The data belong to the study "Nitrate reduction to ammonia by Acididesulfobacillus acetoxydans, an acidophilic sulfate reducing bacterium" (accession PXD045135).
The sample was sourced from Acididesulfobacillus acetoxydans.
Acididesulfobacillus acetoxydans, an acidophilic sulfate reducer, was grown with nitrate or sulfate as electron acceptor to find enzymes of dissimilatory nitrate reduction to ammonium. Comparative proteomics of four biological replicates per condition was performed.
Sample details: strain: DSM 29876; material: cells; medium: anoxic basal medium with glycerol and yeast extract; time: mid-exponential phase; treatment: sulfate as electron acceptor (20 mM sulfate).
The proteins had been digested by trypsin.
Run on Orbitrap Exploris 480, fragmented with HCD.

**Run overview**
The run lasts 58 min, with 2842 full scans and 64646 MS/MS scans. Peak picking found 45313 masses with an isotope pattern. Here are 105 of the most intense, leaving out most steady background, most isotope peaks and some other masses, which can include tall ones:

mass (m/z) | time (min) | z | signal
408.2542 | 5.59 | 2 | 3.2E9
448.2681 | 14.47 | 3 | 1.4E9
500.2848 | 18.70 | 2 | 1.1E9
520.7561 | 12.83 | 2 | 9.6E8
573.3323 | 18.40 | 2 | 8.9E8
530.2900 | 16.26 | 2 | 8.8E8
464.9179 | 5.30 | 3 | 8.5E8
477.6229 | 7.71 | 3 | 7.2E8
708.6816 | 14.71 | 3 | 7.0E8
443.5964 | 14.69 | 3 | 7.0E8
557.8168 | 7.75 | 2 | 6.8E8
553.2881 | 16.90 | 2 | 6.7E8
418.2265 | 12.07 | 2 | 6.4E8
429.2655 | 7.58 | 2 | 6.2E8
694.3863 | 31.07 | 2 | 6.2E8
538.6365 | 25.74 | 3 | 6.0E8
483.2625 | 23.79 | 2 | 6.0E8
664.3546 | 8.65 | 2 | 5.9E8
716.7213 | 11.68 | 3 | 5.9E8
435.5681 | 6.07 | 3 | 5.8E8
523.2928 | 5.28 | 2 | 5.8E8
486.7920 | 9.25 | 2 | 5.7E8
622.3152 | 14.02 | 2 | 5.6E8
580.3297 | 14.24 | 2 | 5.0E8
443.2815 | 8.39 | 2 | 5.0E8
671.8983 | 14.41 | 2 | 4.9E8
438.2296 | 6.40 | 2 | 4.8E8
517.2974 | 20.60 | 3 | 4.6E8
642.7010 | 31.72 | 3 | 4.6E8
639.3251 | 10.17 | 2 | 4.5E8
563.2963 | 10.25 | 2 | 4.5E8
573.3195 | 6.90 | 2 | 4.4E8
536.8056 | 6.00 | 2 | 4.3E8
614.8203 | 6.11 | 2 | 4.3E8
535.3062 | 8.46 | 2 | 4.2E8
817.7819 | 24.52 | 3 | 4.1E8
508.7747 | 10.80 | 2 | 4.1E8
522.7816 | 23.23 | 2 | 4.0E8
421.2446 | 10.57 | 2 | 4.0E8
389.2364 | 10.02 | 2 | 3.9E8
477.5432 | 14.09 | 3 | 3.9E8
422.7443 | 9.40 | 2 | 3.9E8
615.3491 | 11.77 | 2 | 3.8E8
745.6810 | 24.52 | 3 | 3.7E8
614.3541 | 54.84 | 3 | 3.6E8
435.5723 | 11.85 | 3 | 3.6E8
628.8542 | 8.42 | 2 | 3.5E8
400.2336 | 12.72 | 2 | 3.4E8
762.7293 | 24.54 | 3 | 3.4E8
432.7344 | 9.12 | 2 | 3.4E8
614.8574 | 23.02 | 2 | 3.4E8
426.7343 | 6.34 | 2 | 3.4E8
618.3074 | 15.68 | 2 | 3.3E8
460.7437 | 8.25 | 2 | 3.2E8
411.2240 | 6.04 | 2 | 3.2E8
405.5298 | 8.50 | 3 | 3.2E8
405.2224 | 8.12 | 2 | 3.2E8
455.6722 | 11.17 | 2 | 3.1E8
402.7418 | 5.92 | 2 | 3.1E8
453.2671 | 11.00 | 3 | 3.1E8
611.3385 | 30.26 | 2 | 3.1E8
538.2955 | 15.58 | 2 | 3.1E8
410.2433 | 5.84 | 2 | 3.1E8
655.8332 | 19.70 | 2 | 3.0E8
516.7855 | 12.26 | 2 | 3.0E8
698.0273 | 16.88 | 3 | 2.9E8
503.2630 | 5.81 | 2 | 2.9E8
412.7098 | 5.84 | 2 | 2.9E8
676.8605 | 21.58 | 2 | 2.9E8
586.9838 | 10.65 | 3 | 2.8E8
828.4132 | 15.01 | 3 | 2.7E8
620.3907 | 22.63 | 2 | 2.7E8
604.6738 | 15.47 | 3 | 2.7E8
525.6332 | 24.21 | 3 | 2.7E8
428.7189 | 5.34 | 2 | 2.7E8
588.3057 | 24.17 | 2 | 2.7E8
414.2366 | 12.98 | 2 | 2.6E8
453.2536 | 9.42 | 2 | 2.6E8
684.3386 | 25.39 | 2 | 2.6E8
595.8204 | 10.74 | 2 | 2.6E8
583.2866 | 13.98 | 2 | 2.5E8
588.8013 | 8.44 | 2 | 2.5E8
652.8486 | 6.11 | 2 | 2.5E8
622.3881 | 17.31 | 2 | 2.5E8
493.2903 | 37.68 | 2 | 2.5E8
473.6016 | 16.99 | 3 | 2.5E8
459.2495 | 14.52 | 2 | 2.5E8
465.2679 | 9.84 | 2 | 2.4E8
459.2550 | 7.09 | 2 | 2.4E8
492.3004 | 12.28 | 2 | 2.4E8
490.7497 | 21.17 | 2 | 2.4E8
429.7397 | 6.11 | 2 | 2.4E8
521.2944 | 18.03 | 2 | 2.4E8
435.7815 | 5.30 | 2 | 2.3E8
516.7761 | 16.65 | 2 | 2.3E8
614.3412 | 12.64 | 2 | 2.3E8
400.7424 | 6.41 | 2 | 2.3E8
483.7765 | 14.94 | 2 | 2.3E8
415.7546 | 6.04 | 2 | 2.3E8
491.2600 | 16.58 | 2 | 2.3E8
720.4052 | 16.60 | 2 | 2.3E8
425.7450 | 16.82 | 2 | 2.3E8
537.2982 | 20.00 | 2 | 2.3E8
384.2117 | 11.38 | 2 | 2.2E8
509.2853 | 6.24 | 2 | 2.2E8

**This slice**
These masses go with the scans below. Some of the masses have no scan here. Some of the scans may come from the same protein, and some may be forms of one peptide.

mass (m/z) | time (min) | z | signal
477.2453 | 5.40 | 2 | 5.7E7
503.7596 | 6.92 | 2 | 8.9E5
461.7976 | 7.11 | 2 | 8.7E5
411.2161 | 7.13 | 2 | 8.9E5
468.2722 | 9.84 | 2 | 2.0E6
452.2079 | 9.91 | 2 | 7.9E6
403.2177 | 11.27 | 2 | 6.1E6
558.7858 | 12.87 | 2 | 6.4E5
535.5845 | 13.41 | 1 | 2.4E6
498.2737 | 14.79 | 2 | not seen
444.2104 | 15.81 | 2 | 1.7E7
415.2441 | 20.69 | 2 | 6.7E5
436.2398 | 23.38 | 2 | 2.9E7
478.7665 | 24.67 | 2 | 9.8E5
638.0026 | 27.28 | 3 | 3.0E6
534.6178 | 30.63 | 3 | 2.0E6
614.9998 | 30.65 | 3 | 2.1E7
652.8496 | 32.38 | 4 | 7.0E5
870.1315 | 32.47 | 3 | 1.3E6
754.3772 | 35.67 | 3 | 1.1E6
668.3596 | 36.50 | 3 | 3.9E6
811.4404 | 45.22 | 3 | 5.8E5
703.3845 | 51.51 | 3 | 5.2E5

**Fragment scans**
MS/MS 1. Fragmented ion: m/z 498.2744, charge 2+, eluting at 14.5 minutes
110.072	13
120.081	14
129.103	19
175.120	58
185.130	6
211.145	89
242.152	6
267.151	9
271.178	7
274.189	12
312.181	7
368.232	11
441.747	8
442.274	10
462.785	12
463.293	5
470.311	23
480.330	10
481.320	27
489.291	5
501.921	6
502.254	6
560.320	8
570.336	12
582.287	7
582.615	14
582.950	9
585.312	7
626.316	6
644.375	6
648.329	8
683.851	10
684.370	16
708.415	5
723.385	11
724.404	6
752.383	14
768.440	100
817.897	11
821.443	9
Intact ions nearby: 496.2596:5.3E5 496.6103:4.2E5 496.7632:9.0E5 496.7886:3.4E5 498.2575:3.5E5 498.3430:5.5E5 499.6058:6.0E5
Leading candidate: LAGADQKHR (0.30); or TGIYAAGSVR as its M+1 isotope (0.15)
Another sequence also explains some of the peaks.
From: Cobalamin (Vitamin B12)-binding domain protein (DEACI_1432, A0A8S0W7H8), if the peptide is right
Assigned peaks for the first candidate: 175.12 y(1), 312.18 y(2), 185.13 b(2), 242.15 b(3), 684.37 b(7), 821.44 b(8), 110.07 immonium H

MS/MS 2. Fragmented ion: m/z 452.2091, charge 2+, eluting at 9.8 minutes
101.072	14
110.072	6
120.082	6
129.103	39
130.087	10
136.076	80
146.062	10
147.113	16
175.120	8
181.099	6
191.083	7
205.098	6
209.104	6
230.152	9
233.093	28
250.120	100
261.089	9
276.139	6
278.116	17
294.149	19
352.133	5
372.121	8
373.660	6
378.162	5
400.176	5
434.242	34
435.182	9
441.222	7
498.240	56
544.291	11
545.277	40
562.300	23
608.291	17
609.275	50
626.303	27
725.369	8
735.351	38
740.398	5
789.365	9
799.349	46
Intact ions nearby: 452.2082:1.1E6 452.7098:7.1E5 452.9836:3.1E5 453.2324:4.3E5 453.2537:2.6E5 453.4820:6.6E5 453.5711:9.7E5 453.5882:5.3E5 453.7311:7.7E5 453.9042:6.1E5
Leading candidate: NYQGFM[Oxidation]K (0.99)
From: Protein translocase subunit SecY (secY, A0A8S0WWB5)
Assigned peaks: 147.11 y(1), 294.15 y(2), 441.22 y(3), 498.24 y(4), 626.30 y(5), 789.37 y(6), 278.12 b(2), 129.10 y(1)-H2O, 130.09 y(1)-NH3, 230.15 y(2)-CH4SO, 276.14 y(2)-H2O, 434.24 y(4)-CH4SO, 562.30 y(5)-CH4SO, 609.28 y(5)-NH3, 725.37 y(6)-CH4SO, 261.09 b(2)-NH3, 250.12 a(2), 205.10 int. GF, 352.13 int. GFM[Oxidation], 101.07 immonium Q, 120.08 immonium F, 136.08 immonium Y

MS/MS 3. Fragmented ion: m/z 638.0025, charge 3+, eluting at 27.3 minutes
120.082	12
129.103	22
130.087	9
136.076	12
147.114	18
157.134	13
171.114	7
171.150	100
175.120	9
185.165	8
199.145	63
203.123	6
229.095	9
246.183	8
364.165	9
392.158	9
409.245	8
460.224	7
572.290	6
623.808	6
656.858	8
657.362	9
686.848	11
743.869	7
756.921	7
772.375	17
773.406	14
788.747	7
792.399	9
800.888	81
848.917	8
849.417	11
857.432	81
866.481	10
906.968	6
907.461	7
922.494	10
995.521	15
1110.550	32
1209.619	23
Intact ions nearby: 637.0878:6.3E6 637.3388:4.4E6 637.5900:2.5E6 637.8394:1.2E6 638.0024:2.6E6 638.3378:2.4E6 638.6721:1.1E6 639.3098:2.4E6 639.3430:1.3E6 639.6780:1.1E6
Leading candidate: VVIGGNYVDESVRDYVK (0.99)
From: Cobalamin (Vitamin B12)-binding domain protein (DEACI_1432, A0A8S0W7H8)
Assigned peaks: 147.11 y(1), 246.18 y(2), 409.25 y(3), 866.48 y(7), 995.52 y(8), 1110.55 y(9), 1209.62 y(10), 686.85 y(11)++, 743.87 y(12)++, 772.38 y(13)++, 800.89 y(14)++, 857.43 y(15)++, 906.97 y(16)++, 199.15 b(2), 129.10 y(1)-H2O, 130.09 y(1)-NH3, 848.92 y(15)-NH3++, 171.15 a(2), 171.11 int. IG, 229.10 int. GGN, 392.16 int. GGNY, 136.08 immonium Y, 849.42 y(15)-NH3++ 13C, 907.46 y(16)++ 13C

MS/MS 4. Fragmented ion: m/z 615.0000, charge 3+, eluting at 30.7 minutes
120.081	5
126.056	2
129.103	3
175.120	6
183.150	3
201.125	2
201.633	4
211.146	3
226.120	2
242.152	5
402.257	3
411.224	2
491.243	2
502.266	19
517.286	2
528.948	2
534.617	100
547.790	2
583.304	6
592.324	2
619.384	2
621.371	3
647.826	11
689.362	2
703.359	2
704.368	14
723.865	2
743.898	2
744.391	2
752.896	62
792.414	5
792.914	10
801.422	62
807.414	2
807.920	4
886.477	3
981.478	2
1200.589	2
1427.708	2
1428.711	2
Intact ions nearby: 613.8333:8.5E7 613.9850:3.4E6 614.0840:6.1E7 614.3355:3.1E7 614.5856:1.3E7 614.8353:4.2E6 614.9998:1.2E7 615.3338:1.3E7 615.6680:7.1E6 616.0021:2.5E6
Leading candidate: AGLPPLEAIYTAEDARR (0.99)
From: Ribonuclease TTHA0252 (DEACI_2522, A0A8S0WGF7)
Assigned peaks: 175.12 y(1), 402.26 y(3), 201.63 y(3)++, 517.29 y(4), 981.48 y(8), 491.24 y(8)++, 547.79 y(9)++, 583.30 y(10)++, 647.83 y(11)++, 704.37 y(12)++, 752.90 y(13)++, 801.42 y(14)++, 534.62 y(14)+++, 886.48 y(16)++, 242.15 b(3), 792.41 y(14)-H2O++, 792.91 y(14)-NH3++, 183.15 int. LP-CO, 211.15 int. LP, 411.22 int. PLEA

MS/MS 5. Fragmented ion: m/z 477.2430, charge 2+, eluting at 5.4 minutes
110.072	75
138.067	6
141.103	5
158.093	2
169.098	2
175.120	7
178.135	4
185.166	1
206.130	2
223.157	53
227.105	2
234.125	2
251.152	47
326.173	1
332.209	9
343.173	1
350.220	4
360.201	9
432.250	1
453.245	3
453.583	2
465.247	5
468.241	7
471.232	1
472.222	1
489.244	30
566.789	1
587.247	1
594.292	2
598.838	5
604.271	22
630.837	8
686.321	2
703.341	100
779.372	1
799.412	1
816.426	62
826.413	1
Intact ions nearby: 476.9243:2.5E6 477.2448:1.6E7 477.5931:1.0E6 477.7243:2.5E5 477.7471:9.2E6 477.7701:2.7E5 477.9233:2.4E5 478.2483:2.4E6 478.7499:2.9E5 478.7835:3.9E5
Leading candidate: HLVDEGQR (0.90)
From: Ribonuclease TTHA0252 (DEACI_2522, A0A8S0WGF7)
Assigned peaks: 175.12 y(1), 360.20 y(3), 489.24 y(4), 604.27 y(5), 703.34 y(6), 816.43 y(7), 251.15 b(2), 350.22 b(3), 465.25 b(4), 594.29 b(5), 779.37 b(7), 158.09 y(1)-NH3, 343.17 y(3)-NH3, 471.23 y(4)-H2O, 472.22 y(4)-NH3, 587.25 y(5)-NH3, 332.21 b(3)-H2O, 223.16 a(2), 468.24 parent-H2O++, 110.07 immonium H

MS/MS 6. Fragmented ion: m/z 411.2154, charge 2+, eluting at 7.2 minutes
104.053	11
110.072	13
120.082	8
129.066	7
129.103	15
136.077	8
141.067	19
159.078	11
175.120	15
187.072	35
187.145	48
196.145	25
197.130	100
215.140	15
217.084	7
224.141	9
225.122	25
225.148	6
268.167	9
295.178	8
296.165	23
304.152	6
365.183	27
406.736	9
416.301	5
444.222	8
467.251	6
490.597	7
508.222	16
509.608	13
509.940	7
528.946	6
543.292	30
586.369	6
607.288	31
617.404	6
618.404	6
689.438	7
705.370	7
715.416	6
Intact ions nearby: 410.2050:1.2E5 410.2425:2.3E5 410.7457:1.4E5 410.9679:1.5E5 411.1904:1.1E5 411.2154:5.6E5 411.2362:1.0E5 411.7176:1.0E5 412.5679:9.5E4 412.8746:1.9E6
Leading candidate: TLVM[Oxidation]EGR (0.90)
From: 4-hydroxybenzoyl-CoA reductase subunit alpha (DEACI_1597, A0A8S0WN18)
Assigned peaks: 175.12 y(1), 508.22 y(4), 607.29 y(5), 304.15 y(5)++, 215.14 b(2), 444.22 y(4)-CH4SO, 543.29 y(5)-CH4SO, 197.13 b(2)-H2O, 187.15 a(2), 104.05 immonium M

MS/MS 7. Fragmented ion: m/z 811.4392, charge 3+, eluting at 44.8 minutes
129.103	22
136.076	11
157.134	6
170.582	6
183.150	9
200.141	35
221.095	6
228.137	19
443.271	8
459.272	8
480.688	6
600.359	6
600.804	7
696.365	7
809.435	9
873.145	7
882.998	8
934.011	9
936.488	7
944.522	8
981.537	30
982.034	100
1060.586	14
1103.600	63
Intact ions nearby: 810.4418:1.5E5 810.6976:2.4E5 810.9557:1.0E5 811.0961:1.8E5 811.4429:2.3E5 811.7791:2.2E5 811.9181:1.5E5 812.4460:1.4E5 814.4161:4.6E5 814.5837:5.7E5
Leading candidate: not identified

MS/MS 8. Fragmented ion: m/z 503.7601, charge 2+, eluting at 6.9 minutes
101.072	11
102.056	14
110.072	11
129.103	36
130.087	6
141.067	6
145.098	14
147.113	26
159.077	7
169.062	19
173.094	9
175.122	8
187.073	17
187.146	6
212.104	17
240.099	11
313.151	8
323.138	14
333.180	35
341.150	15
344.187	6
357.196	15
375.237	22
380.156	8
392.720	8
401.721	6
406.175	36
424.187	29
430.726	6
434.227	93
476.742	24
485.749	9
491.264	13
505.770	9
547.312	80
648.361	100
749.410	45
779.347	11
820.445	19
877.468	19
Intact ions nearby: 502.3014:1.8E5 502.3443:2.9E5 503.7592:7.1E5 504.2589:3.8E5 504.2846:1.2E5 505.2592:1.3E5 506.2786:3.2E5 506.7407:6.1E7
Leading candidate: EGATTITGEK (0.99)
From: 4-hydroxybenzoyl-CoA reductase subunit alpha (DEACI_1597, A0A8S0WN18)
Assigned peaks: 147.11 y(1), 333.18 y(3), 434.23 y(4), 547.31 y(5), 648.36 y(6), 749.41 y(7), 820.45 y(8), 877.47 y(9), 187.07 b(2), 129.10 y(1)-H2O, 130.09 y(1)-NH3, 401.72 y(8)-H2O++, 430.73 y(9)-NH3++, 169.06 b(2)-H2O, 240.10 b(3)-H2O, 341.15 b(4)-H2O, 102.06 a(1), 159.08 a(2), 145.10 int. AT-CO, 173.09 int. AT

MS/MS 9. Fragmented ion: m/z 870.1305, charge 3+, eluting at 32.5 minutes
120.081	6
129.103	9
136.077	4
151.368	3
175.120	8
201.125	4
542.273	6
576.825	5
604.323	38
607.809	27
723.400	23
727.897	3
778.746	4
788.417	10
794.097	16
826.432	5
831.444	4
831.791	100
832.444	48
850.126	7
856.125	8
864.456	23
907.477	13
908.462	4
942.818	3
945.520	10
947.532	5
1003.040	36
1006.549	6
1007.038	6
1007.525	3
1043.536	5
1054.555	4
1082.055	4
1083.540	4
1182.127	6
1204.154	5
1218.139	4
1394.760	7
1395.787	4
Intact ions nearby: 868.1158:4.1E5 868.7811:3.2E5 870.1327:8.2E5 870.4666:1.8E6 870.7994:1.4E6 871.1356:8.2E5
Leading candidate: DIPDRVVPIFIENPQRDGPFGAR (0.90)
From: 4-hydroxybenzoyl-CoA reductase subunit alpha (DEACI_1597, A0A8S0WN18)
Assigned peaks: 175.12 y(1), 604.32 y(6), 607.81 y(11)++, 907.48 y(16)++, 1006.55 y(18)++, 794.10 y(21)+++, 831.79 y(22)+++, 576.83 b(10)++, 1394.76 b(12), 945.52 b(16)++, 1003.04 b(17)++, 1182.13 b(21)++, 1083.54 y(10)-NH3, 542.27 y(10)-NH3++, 201.13 a(2), 864.46 parent-NH3+++, 120.08 immonium F

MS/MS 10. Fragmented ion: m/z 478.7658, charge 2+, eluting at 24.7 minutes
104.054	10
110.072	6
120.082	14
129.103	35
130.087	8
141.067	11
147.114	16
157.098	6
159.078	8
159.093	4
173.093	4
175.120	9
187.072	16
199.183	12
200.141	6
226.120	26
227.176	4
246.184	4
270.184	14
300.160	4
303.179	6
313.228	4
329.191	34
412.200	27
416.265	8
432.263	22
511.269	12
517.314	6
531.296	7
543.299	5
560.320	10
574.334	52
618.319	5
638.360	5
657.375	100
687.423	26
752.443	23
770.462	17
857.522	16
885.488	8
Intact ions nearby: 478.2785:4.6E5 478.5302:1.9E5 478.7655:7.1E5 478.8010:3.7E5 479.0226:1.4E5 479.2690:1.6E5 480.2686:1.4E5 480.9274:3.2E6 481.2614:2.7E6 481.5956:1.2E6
Leading candidate: ADLPQWVK (0.99)
From: Uncharacterized protein (DEACI_2487, A0A8S0Y3J8)
Assigned peaks: 147.11 y(1), 246.18 y(2), 432.26 y(3), 560.32 y(4), 657.38 y(5), 329.19 y(5)++, 770.46 y(6), 885.49 y(7), 187.07 b(2), 300.16 b(3), 129.10 y(1)-H2O, 130.09 y(1)-NH3, 543.30 y(4)-NH3, 159.08 a(2), 226.12 int. PQ, 412.20 int. PQW, 511.27 int. PQWV, 159.09 immonium W
Likely co-fragmented peptide: VGLIGTLGAR (2+, m/z 478.80): 157.10 b(2), 175.12 y(1), 270.18 b(3), 303.18 y(3), 416.27 y(4), 517.31 y(5), 574.33 y(6), 687.42 y(7), 857.52 y(9)

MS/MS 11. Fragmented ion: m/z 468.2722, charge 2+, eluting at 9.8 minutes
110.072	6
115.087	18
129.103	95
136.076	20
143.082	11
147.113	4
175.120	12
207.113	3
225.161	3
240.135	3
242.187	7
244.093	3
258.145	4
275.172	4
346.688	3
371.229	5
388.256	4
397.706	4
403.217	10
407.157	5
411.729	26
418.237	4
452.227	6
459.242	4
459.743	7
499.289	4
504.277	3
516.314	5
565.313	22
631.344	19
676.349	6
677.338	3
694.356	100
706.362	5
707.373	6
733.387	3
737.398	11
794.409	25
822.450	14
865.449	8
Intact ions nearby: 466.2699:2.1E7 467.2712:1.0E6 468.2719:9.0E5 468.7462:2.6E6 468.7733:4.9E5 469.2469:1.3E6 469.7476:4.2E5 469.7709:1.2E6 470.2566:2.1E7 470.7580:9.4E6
Leading candidate: LKELNYR (0.95)
From: Ribonuclease TTHA0252 (DEACI_2522, A0A8S0WGF7)
Assigned peaks: 175.12 y(1), 452.23 y(3), 565.31 y(4), 694.36 y(5), 822.45 y(6), 411.73 y(6)++, 242.19 b(2), 371.23 b(3), 676.35 y(5)-H2O, 403.22 y(6)-NH3++, 225.16 b(2)-NH3, 240.14 int. KE-H2O, 258.15 int. KE, 136.08 immonium Y

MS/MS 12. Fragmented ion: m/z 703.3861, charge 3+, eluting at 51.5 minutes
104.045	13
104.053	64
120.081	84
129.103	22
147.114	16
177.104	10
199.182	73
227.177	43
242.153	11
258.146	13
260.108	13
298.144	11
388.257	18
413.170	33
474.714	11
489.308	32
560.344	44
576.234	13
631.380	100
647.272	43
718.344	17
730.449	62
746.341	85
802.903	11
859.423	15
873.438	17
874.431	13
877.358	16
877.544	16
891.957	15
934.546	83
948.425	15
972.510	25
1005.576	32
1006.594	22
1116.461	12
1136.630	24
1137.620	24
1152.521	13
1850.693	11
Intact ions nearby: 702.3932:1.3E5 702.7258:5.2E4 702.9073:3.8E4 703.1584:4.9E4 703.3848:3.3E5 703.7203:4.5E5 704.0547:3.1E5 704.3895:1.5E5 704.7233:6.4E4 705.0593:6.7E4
Leading candidate: ILPAEDYAVMAGFVAATLQK (0.90)
From: DUF3786 domain-containing protein (DEACI_1749, A0A8S0XCK6)
Assigned peaks: 147.11 y(1), 388.26 y(3), 489.31 y(4), 560.34 y(5), 631.38 y(6), 730.45 y(7), 934.55 y(9), 1005.58 y(10), 1136.63 y(11), 227.18 b(2), 873.44 b(8), 972.51 b(9), 129.10 y(1)-H2O, 258.15 y(2)-NH3, 199.18 a(2), 242.15 int. LQ, 260.11 int. MAG, 298.14 int. PAE, 413.17 int. PAED, 576.23 int. PAEDY, 647.27 int. PAEDYA, 104.05 immonium M, 120.08 immonium F

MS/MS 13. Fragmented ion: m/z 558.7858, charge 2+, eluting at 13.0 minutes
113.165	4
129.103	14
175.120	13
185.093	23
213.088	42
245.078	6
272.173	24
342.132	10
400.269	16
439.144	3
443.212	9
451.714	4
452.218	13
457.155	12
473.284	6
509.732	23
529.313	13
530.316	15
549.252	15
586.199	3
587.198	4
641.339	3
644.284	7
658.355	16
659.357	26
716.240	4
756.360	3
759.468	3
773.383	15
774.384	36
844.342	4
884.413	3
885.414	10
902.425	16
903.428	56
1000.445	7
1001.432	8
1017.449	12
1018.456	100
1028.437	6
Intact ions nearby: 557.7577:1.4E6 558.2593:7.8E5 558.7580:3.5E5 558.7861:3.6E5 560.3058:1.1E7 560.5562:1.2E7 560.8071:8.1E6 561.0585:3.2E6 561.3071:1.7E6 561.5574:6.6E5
Leading candidate: [Gln->pyro-Glu]-QRNFDQVAR (0.90)
From: Ribonuclease TTHA0252 (DEACI_2522, A0A8S0WGF7)
Assigned peaks: 175.12 y(1), 473.28 y(4), 644.28 b(5)

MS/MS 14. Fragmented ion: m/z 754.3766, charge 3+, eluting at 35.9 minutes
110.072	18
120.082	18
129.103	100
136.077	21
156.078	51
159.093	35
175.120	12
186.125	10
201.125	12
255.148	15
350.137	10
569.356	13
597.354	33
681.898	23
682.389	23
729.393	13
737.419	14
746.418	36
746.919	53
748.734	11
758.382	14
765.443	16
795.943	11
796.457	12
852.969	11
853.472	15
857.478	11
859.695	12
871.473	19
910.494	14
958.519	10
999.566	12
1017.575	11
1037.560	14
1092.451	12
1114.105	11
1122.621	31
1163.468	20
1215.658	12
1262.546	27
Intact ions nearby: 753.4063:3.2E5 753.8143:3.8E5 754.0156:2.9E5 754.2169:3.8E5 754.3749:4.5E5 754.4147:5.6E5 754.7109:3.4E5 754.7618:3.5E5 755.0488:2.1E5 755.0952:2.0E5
Leading candidate: ADYFAHNASDAVKIADGIFVH (0.90)
From: Cobalamin (Vitamin B12)-binding domain protein (DEACI_1432, A0A8S0W7H8)
Assigned peaks: 156.08 y(1), 255.15 y(2), 758.38 y(7), 871.47 y(8), 999.57 y(9), 350.14 b(3), 1092.45 b(10), 1163.47 b(11), 1262.55 b(12), 853.47 y(8)-H2O, 110.07 immonium H, 120.08 immonium F, 136.08 immonium Y

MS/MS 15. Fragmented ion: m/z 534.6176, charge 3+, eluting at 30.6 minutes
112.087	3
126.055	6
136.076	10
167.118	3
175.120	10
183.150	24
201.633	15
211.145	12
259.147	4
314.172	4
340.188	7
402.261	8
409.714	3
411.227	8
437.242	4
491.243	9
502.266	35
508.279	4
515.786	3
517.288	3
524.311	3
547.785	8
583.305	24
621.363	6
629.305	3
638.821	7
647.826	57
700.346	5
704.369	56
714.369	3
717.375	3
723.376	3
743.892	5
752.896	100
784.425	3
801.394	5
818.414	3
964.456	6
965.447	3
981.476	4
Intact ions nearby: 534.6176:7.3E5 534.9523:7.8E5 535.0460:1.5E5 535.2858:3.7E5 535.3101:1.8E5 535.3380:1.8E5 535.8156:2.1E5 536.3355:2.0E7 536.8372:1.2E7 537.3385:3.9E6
Against scan 4, the neutral mass is about 241.15 Da lighter. The two peak together, so the shorter may have broken off the longer in the ion source. The peaks in common include scan 4's y(4), y(8), y(8)++, y(9)++, y(10)++, y(11)++, y(12)++ and y(13)++.
Leading candidate: PPLEAIYTAEDARR (0.99)
From: Ribonuclease TTHA0252 (DEACI_2522, A0A8S0WGF7)
Assigned peaks: 175.12 y(1), 402.26 y(3), 201.63 y(3)++, 517.29 y(4), 259.15 y(4)++, 717.38 y(6), 818.41 y(7), 409.71 y(7)++, 981.48 y(8), 491.24 y(8)++, 547.79 y(9)++, 583.31 y(10)++, 647.83 y(11)++, 704.37 y(12)++, 752.90 y(13)++, 502.27 y(13)+++, 437.24 b(4), 508.28 b(5), 621.36 b(6), 784.43 b(7), 714.37 b(13)++, 629.31 y(5)-NH3, 700.35 y(6)-NH3, 801.39 y(7)-NH3, 964.46 y(8)-NH3, 638.82 y(11)-H2O++, 743.89 y(13)-H2O++, 167.12 a(2), 183.15 int. PL-CO, 211.15 int. PL, 314.17 int. LEA, 340.19 int. PLE, 411.23 int. PLEA, 524.31 int. PLEAI, 112.09 immonium R-NH3, 136.08 immonium Y

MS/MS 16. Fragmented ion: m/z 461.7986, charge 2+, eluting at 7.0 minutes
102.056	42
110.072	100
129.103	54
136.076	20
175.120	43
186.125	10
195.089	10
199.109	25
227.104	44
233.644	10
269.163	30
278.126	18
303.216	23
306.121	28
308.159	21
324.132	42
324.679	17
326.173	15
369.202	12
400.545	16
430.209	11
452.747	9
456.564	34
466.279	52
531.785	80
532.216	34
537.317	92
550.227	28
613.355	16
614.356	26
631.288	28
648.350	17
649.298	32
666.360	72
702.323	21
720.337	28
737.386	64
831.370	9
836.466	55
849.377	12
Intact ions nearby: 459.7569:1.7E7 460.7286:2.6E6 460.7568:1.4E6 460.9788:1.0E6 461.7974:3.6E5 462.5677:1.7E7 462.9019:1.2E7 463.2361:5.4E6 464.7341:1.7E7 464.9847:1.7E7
Leading candidate: GKGLAVLHK (0.60)
From: 4-hydroxybenzoyl-CoA reductase subunit alpha (DEACI_1597, A0A8S0WN18), if the peptide is right
Assigned peaks: 186.13 b(2), 129.10 y(1)-H2O, 110.07 immonium H
Likely co-fragmented peptide: EGHPEVAEAYKR (3+, m/z 462.57): 175.12 y(1), 303.22 y(2), 324.13 b(3), 466.28 y(3), 537.32 y(4), 550.23 b(5), 649.30 b(6), 666.36 y(5), 836.47 y(7), 849.38 b(8)

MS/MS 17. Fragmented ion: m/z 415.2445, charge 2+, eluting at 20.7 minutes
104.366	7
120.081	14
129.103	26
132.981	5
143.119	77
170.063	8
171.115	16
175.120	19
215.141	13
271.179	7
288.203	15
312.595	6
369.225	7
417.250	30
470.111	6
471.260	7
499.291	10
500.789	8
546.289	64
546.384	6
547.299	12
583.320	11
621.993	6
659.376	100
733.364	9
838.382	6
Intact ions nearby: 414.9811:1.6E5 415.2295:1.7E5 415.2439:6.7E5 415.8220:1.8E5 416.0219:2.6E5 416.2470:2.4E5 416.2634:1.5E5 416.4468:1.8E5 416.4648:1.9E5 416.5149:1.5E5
Leading candidate: GIIEEIR (0.99)
From: Cobalamin (Vitamin B12)-binding domain protein (DEACI_1432, A0A8S0W7H8)
Assigned peaks: 175.12 y(1), 288.20 y(2), 417.25 y(3), 546.29 y(4), 659.38 y(5), 171.12 b(2), 271.18 y(2)-NH3, 143.12 a(2)

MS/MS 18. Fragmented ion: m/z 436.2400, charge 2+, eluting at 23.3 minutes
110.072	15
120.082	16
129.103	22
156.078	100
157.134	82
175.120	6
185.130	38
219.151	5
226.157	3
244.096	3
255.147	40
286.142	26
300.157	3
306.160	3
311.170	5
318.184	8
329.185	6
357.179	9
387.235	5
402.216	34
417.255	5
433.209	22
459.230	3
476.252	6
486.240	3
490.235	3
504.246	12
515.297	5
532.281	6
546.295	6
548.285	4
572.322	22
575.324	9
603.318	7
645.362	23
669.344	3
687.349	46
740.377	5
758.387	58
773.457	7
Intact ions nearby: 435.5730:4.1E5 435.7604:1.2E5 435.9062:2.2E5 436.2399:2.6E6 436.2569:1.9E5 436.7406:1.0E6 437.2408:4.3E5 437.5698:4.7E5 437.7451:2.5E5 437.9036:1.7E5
Compared with scan 14, this peptide measures about 1389.64 Da lighter. Recurring here: that scan's y(1), y(2) and y(7).
Leading candidate: IADGIFVH (0.99)
From: Cobalamin (Vitamin B12)-binding domain protein (DEACI_1432, A0A8S0W7H8)
Assigned peaks: 156.08 y(1), 255.15 y(2), 402.22 y(3), 515.30 y(4), 572.32 y(5), 687.35 y(6), 758.39 y(7), 185.13 b(2), 300.16 b(3), 357.18 b(4), 669.34 y(6)-H2O, 740.38 y(7)-H2O, 157.13 a(2), 329.19 a(4), 244.10 int. ADG, 286.14 int. DGI, 318.18 int. GIF, 417.26 int. GIFV, 433.21 int. DGIF, 110.07 immonium H, 120.08 immonium F

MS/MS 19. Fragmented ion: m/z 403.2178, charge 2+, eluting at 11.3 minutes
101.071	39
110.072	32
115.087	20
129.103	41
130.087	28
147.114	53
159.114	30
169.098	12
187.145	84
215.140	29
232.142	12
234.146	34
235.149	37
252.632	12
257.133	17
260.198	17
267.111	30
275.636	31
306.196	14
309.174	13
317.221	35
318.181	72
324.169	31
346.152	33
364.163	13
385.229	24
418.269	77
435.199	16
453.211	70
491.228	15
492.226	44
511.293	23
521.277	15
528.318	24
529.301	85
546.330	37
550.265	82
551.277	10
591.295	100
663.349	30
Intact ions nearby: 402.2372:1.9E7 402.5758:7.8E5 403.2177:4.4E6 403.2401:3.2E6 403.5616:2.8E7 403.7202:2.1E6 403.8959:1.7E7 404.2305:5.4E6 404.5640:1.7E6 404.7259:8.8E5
Compared with scan 6, this peptide measures about 16.00 Da lighter. The peaks in common include that scan's b(2). Moved by the same mass: scan 6's y(4) to 492.23, y(5) to 591.30.
Leading candidate: TLVMEGR (0.90)
From: 4-hydroxybenzoyl-CoA reductase subunit alpha (DEACI_1597, A0A8S0WN18)
Assigned peaks: 232.14 y(2), 492.23 y(4), 591.30 y(5), 215.14 b(2), 187.15 a(2)
Likely co-fragmented peptide: SVHEPLQTGLK (3+, m/z 403.56): 147.11 y(1), 260.20 y(2), 317.22 y(3), 324.17 b(3), 418.27 y(4), 453.21 b(4), 550.27 b(5), 663.35 b(6)

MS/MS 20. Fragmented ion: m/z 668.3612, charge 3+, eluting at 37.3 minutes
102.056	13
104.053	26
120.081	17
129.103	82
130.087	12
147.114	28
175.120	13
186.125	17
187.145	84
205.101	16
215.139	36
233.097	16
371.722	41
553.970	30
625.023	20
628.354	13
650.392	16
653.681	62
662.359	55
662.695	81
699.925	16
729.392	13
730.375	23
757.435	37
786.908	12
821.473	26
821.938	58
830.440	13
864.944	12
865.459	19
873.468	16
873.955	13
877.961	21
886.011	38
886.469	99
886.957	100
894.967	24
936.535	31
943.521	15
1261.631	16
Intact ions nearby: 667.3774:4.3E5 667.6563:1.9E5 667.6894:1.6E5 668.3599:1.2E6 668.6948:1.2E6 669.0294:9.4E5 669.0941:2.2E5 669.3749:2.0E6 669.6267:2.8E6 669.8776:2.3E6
Leading candidate: TLETMTRWLESLRNPR (0.90)
From: Ribonuclease TTHA0252 (DEACI_2522, A0A8S0WGF7)
Assigned peaks: 175.12 y(1), 371.72 y(6)++, 830.44 y(13)++, 553.97 y(13)+++, 894.97 y(14)++, 215.14 b(2), 1261.63 b(10), 821.94 y(13)-NH3++, 187.15 a(2), 662.36 parent-H2O+++, 102.06 immonium E, 104.05 immonium M, 662.70 parent-H2O+++ 13C

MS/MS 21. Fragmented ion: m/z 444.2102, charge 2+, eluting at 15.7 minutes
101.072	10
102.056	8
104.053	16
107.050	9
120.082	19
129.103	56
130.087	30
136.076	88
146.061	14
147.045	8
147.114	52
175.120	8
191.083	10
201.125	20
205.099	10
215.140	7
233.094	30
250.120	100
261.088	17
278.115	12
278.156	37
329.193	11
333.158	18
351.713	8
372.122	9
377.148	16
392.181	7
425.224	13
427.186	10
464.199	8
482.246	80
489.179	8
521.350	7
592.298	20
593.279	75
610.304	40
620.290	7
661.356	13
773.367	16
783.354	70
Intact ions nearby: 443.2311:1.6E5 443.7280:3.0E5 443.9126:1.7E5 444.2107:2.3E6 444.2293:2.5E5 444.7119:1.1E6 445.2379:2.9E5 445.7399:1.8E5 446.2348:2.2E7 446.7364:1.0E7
Against scan 2, this peptide measures about 16.00 Da lighter. Shared peaks include that scan's b(2) and y(1). Moved by the same mass: that scan's y(2) to 278.16, y(3) to 425.22, y(4) to 482.25, y(5) to 610.30, y(6) to 773.37.
Leading candidate: NYQGFMK (0.99)
From: Protein translocase subunit SecY (secY, A0A8S0WWB5)
Assigned peaks: 147.11 y(1), 278.16 y(2), 425.22 y(3), 482.25 y(4), 610.30 y(5), 773.37 y(6), 278.12 b(2), 129.10 y(1)-H2O, 130.09 y(1)-NH3, 593.28 y(5)-NH3, 261.09 b(2)-NH3, 250.12 a(2), 205.10 int. GF, 333.16 int. QGF, 464.20 int. QGFM, 101.07 immonium Q, 104.05 immonium M, 120.08 immonium F, 136.08 immonium Y

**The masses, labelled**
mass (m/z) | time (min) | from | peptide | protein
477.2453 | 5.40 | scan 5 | HLVDEGQR | Ribonuclease TTHA0252 (A0A8S0WGF7)
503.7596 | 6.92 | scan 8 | EGATTITGEK | 4-hydroxybenzoyl-CoA reductase subunit alpha (A0A8S0WN18)
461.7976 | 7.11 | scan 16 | GKGLAVLHK (uncertain) | 4-hydroxybenzoyl-CoA reductase subunit alpha (A0A8S0WN18), if the peptide is right
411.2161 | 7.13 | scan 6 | TLVM[Oxidation]EGR | 4-hydroxybenzoyl-CoA reductase subunit alpha (A0A8S0WN18)
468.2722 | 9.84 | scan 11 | LKELNYR | Ribonuclease TTHA0252 (A0A8S0WGF7)
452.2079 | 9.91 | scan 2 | NYQGFM[Oxidation]K | secY
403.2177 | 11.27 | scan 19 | TLVMEGR | 4-hydroxybenzoyl-CoA reductase subunit alpha (A0A8S0WN18)
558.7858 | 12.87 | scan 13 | [Gln->pyro-Glu]-QRNFDQVAR | Ribonuclease TTHA0252 (A0A8S0WGF7)
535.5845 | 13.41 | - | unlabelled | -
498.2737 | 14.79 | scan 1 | LAGADQKHR (only a guess) | Cobalamin (Vitamin B12)-binding domain protein (A0A8S0W7H8), if the peptide is right
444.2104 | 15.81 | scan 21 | NYQGFMK | secY
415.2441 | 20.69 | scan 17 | GIIEEIR | Cobalamin (Vitamin B12)-binding domain protein (A0A8S0W7H8)
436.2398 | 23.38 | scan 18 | IADGIFVH | Cobalamin (Vitamin B12)-binding domain protein (A0A8S0W7H8)
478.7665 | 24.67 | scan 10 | ADLPQWVK | Uncharacterized protein (A0A8S0Y3J8)
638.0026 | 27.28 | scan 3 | VVIGGNYVDESVRDYVK | Cobalamin (Vitamin B12)-binding domain protein (A0A8S0W7H8)
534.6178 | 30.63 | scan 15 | PPLEAIYTAEDARR | Ribonuclease TTHA0252 (A0A8S0WGF7)
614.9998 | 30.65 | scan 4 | AGLPPLEAIYTAEDARR | Ribonuclease TTHA0252 (A0A8S0WGF7)
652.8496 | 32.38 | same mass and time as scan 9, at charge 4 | DIPDRVVPIFIENPQRDGPFGAR | 4-hydroxybenzoyl-CoA reductase subunit alpha (A0A8S0WN18)
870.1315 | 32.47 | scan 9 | DIPDRVVPIFIENPQRDGPFGAR | 4-hydroxybenzoyl-CoA reductase subunit alpha (A0A8S0WN18)
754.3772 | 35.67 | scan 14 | ADYFAHNASDAVKIADGIFVH | Cobalamin (Vitamin B12)-binding domain protein (A0A8S0W7H8)
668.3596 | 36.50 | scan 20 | TLETMTRWLESLRNPR | Ribonuclease TTHA0252 (A0A8S0WGF7)
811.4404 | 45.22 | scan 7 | unlabelled | -
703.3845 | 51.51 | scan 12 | ILPAEDYAVMAGFVAATLQK | DUF3786 domain-containing protein (A0A8S0XCK6)

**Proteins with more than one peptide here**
- Scans 3, 14, 17 and 18: 4 peptides of Cobalamin (Vitamin B12)-binding domain protein (DEACI_1432, A0A8S0W7H8). These scans cover residues 158-164 and 172-209 of its 209 residues. Scan 1 may belong here too.
- Scans 4, 5, 11, 13, 15 and 20: 6 peptides of Ribonuclease TTHA0252 (DEACI_2522, A0A8S0WGF7). These scans cover residues 39-45, 117-133 and 534-566 of its 568 residues.
- Scans 6, 8, 9 and 19: 3 peptides of 4-hydroxybenzoyl-CoA reductase subunit alpha (DEACI_1597, A0A8S0WN18). These scans cover residues 2-8, 416-425 and 730-752 of its 797 residues. Scan 16 may belong here too.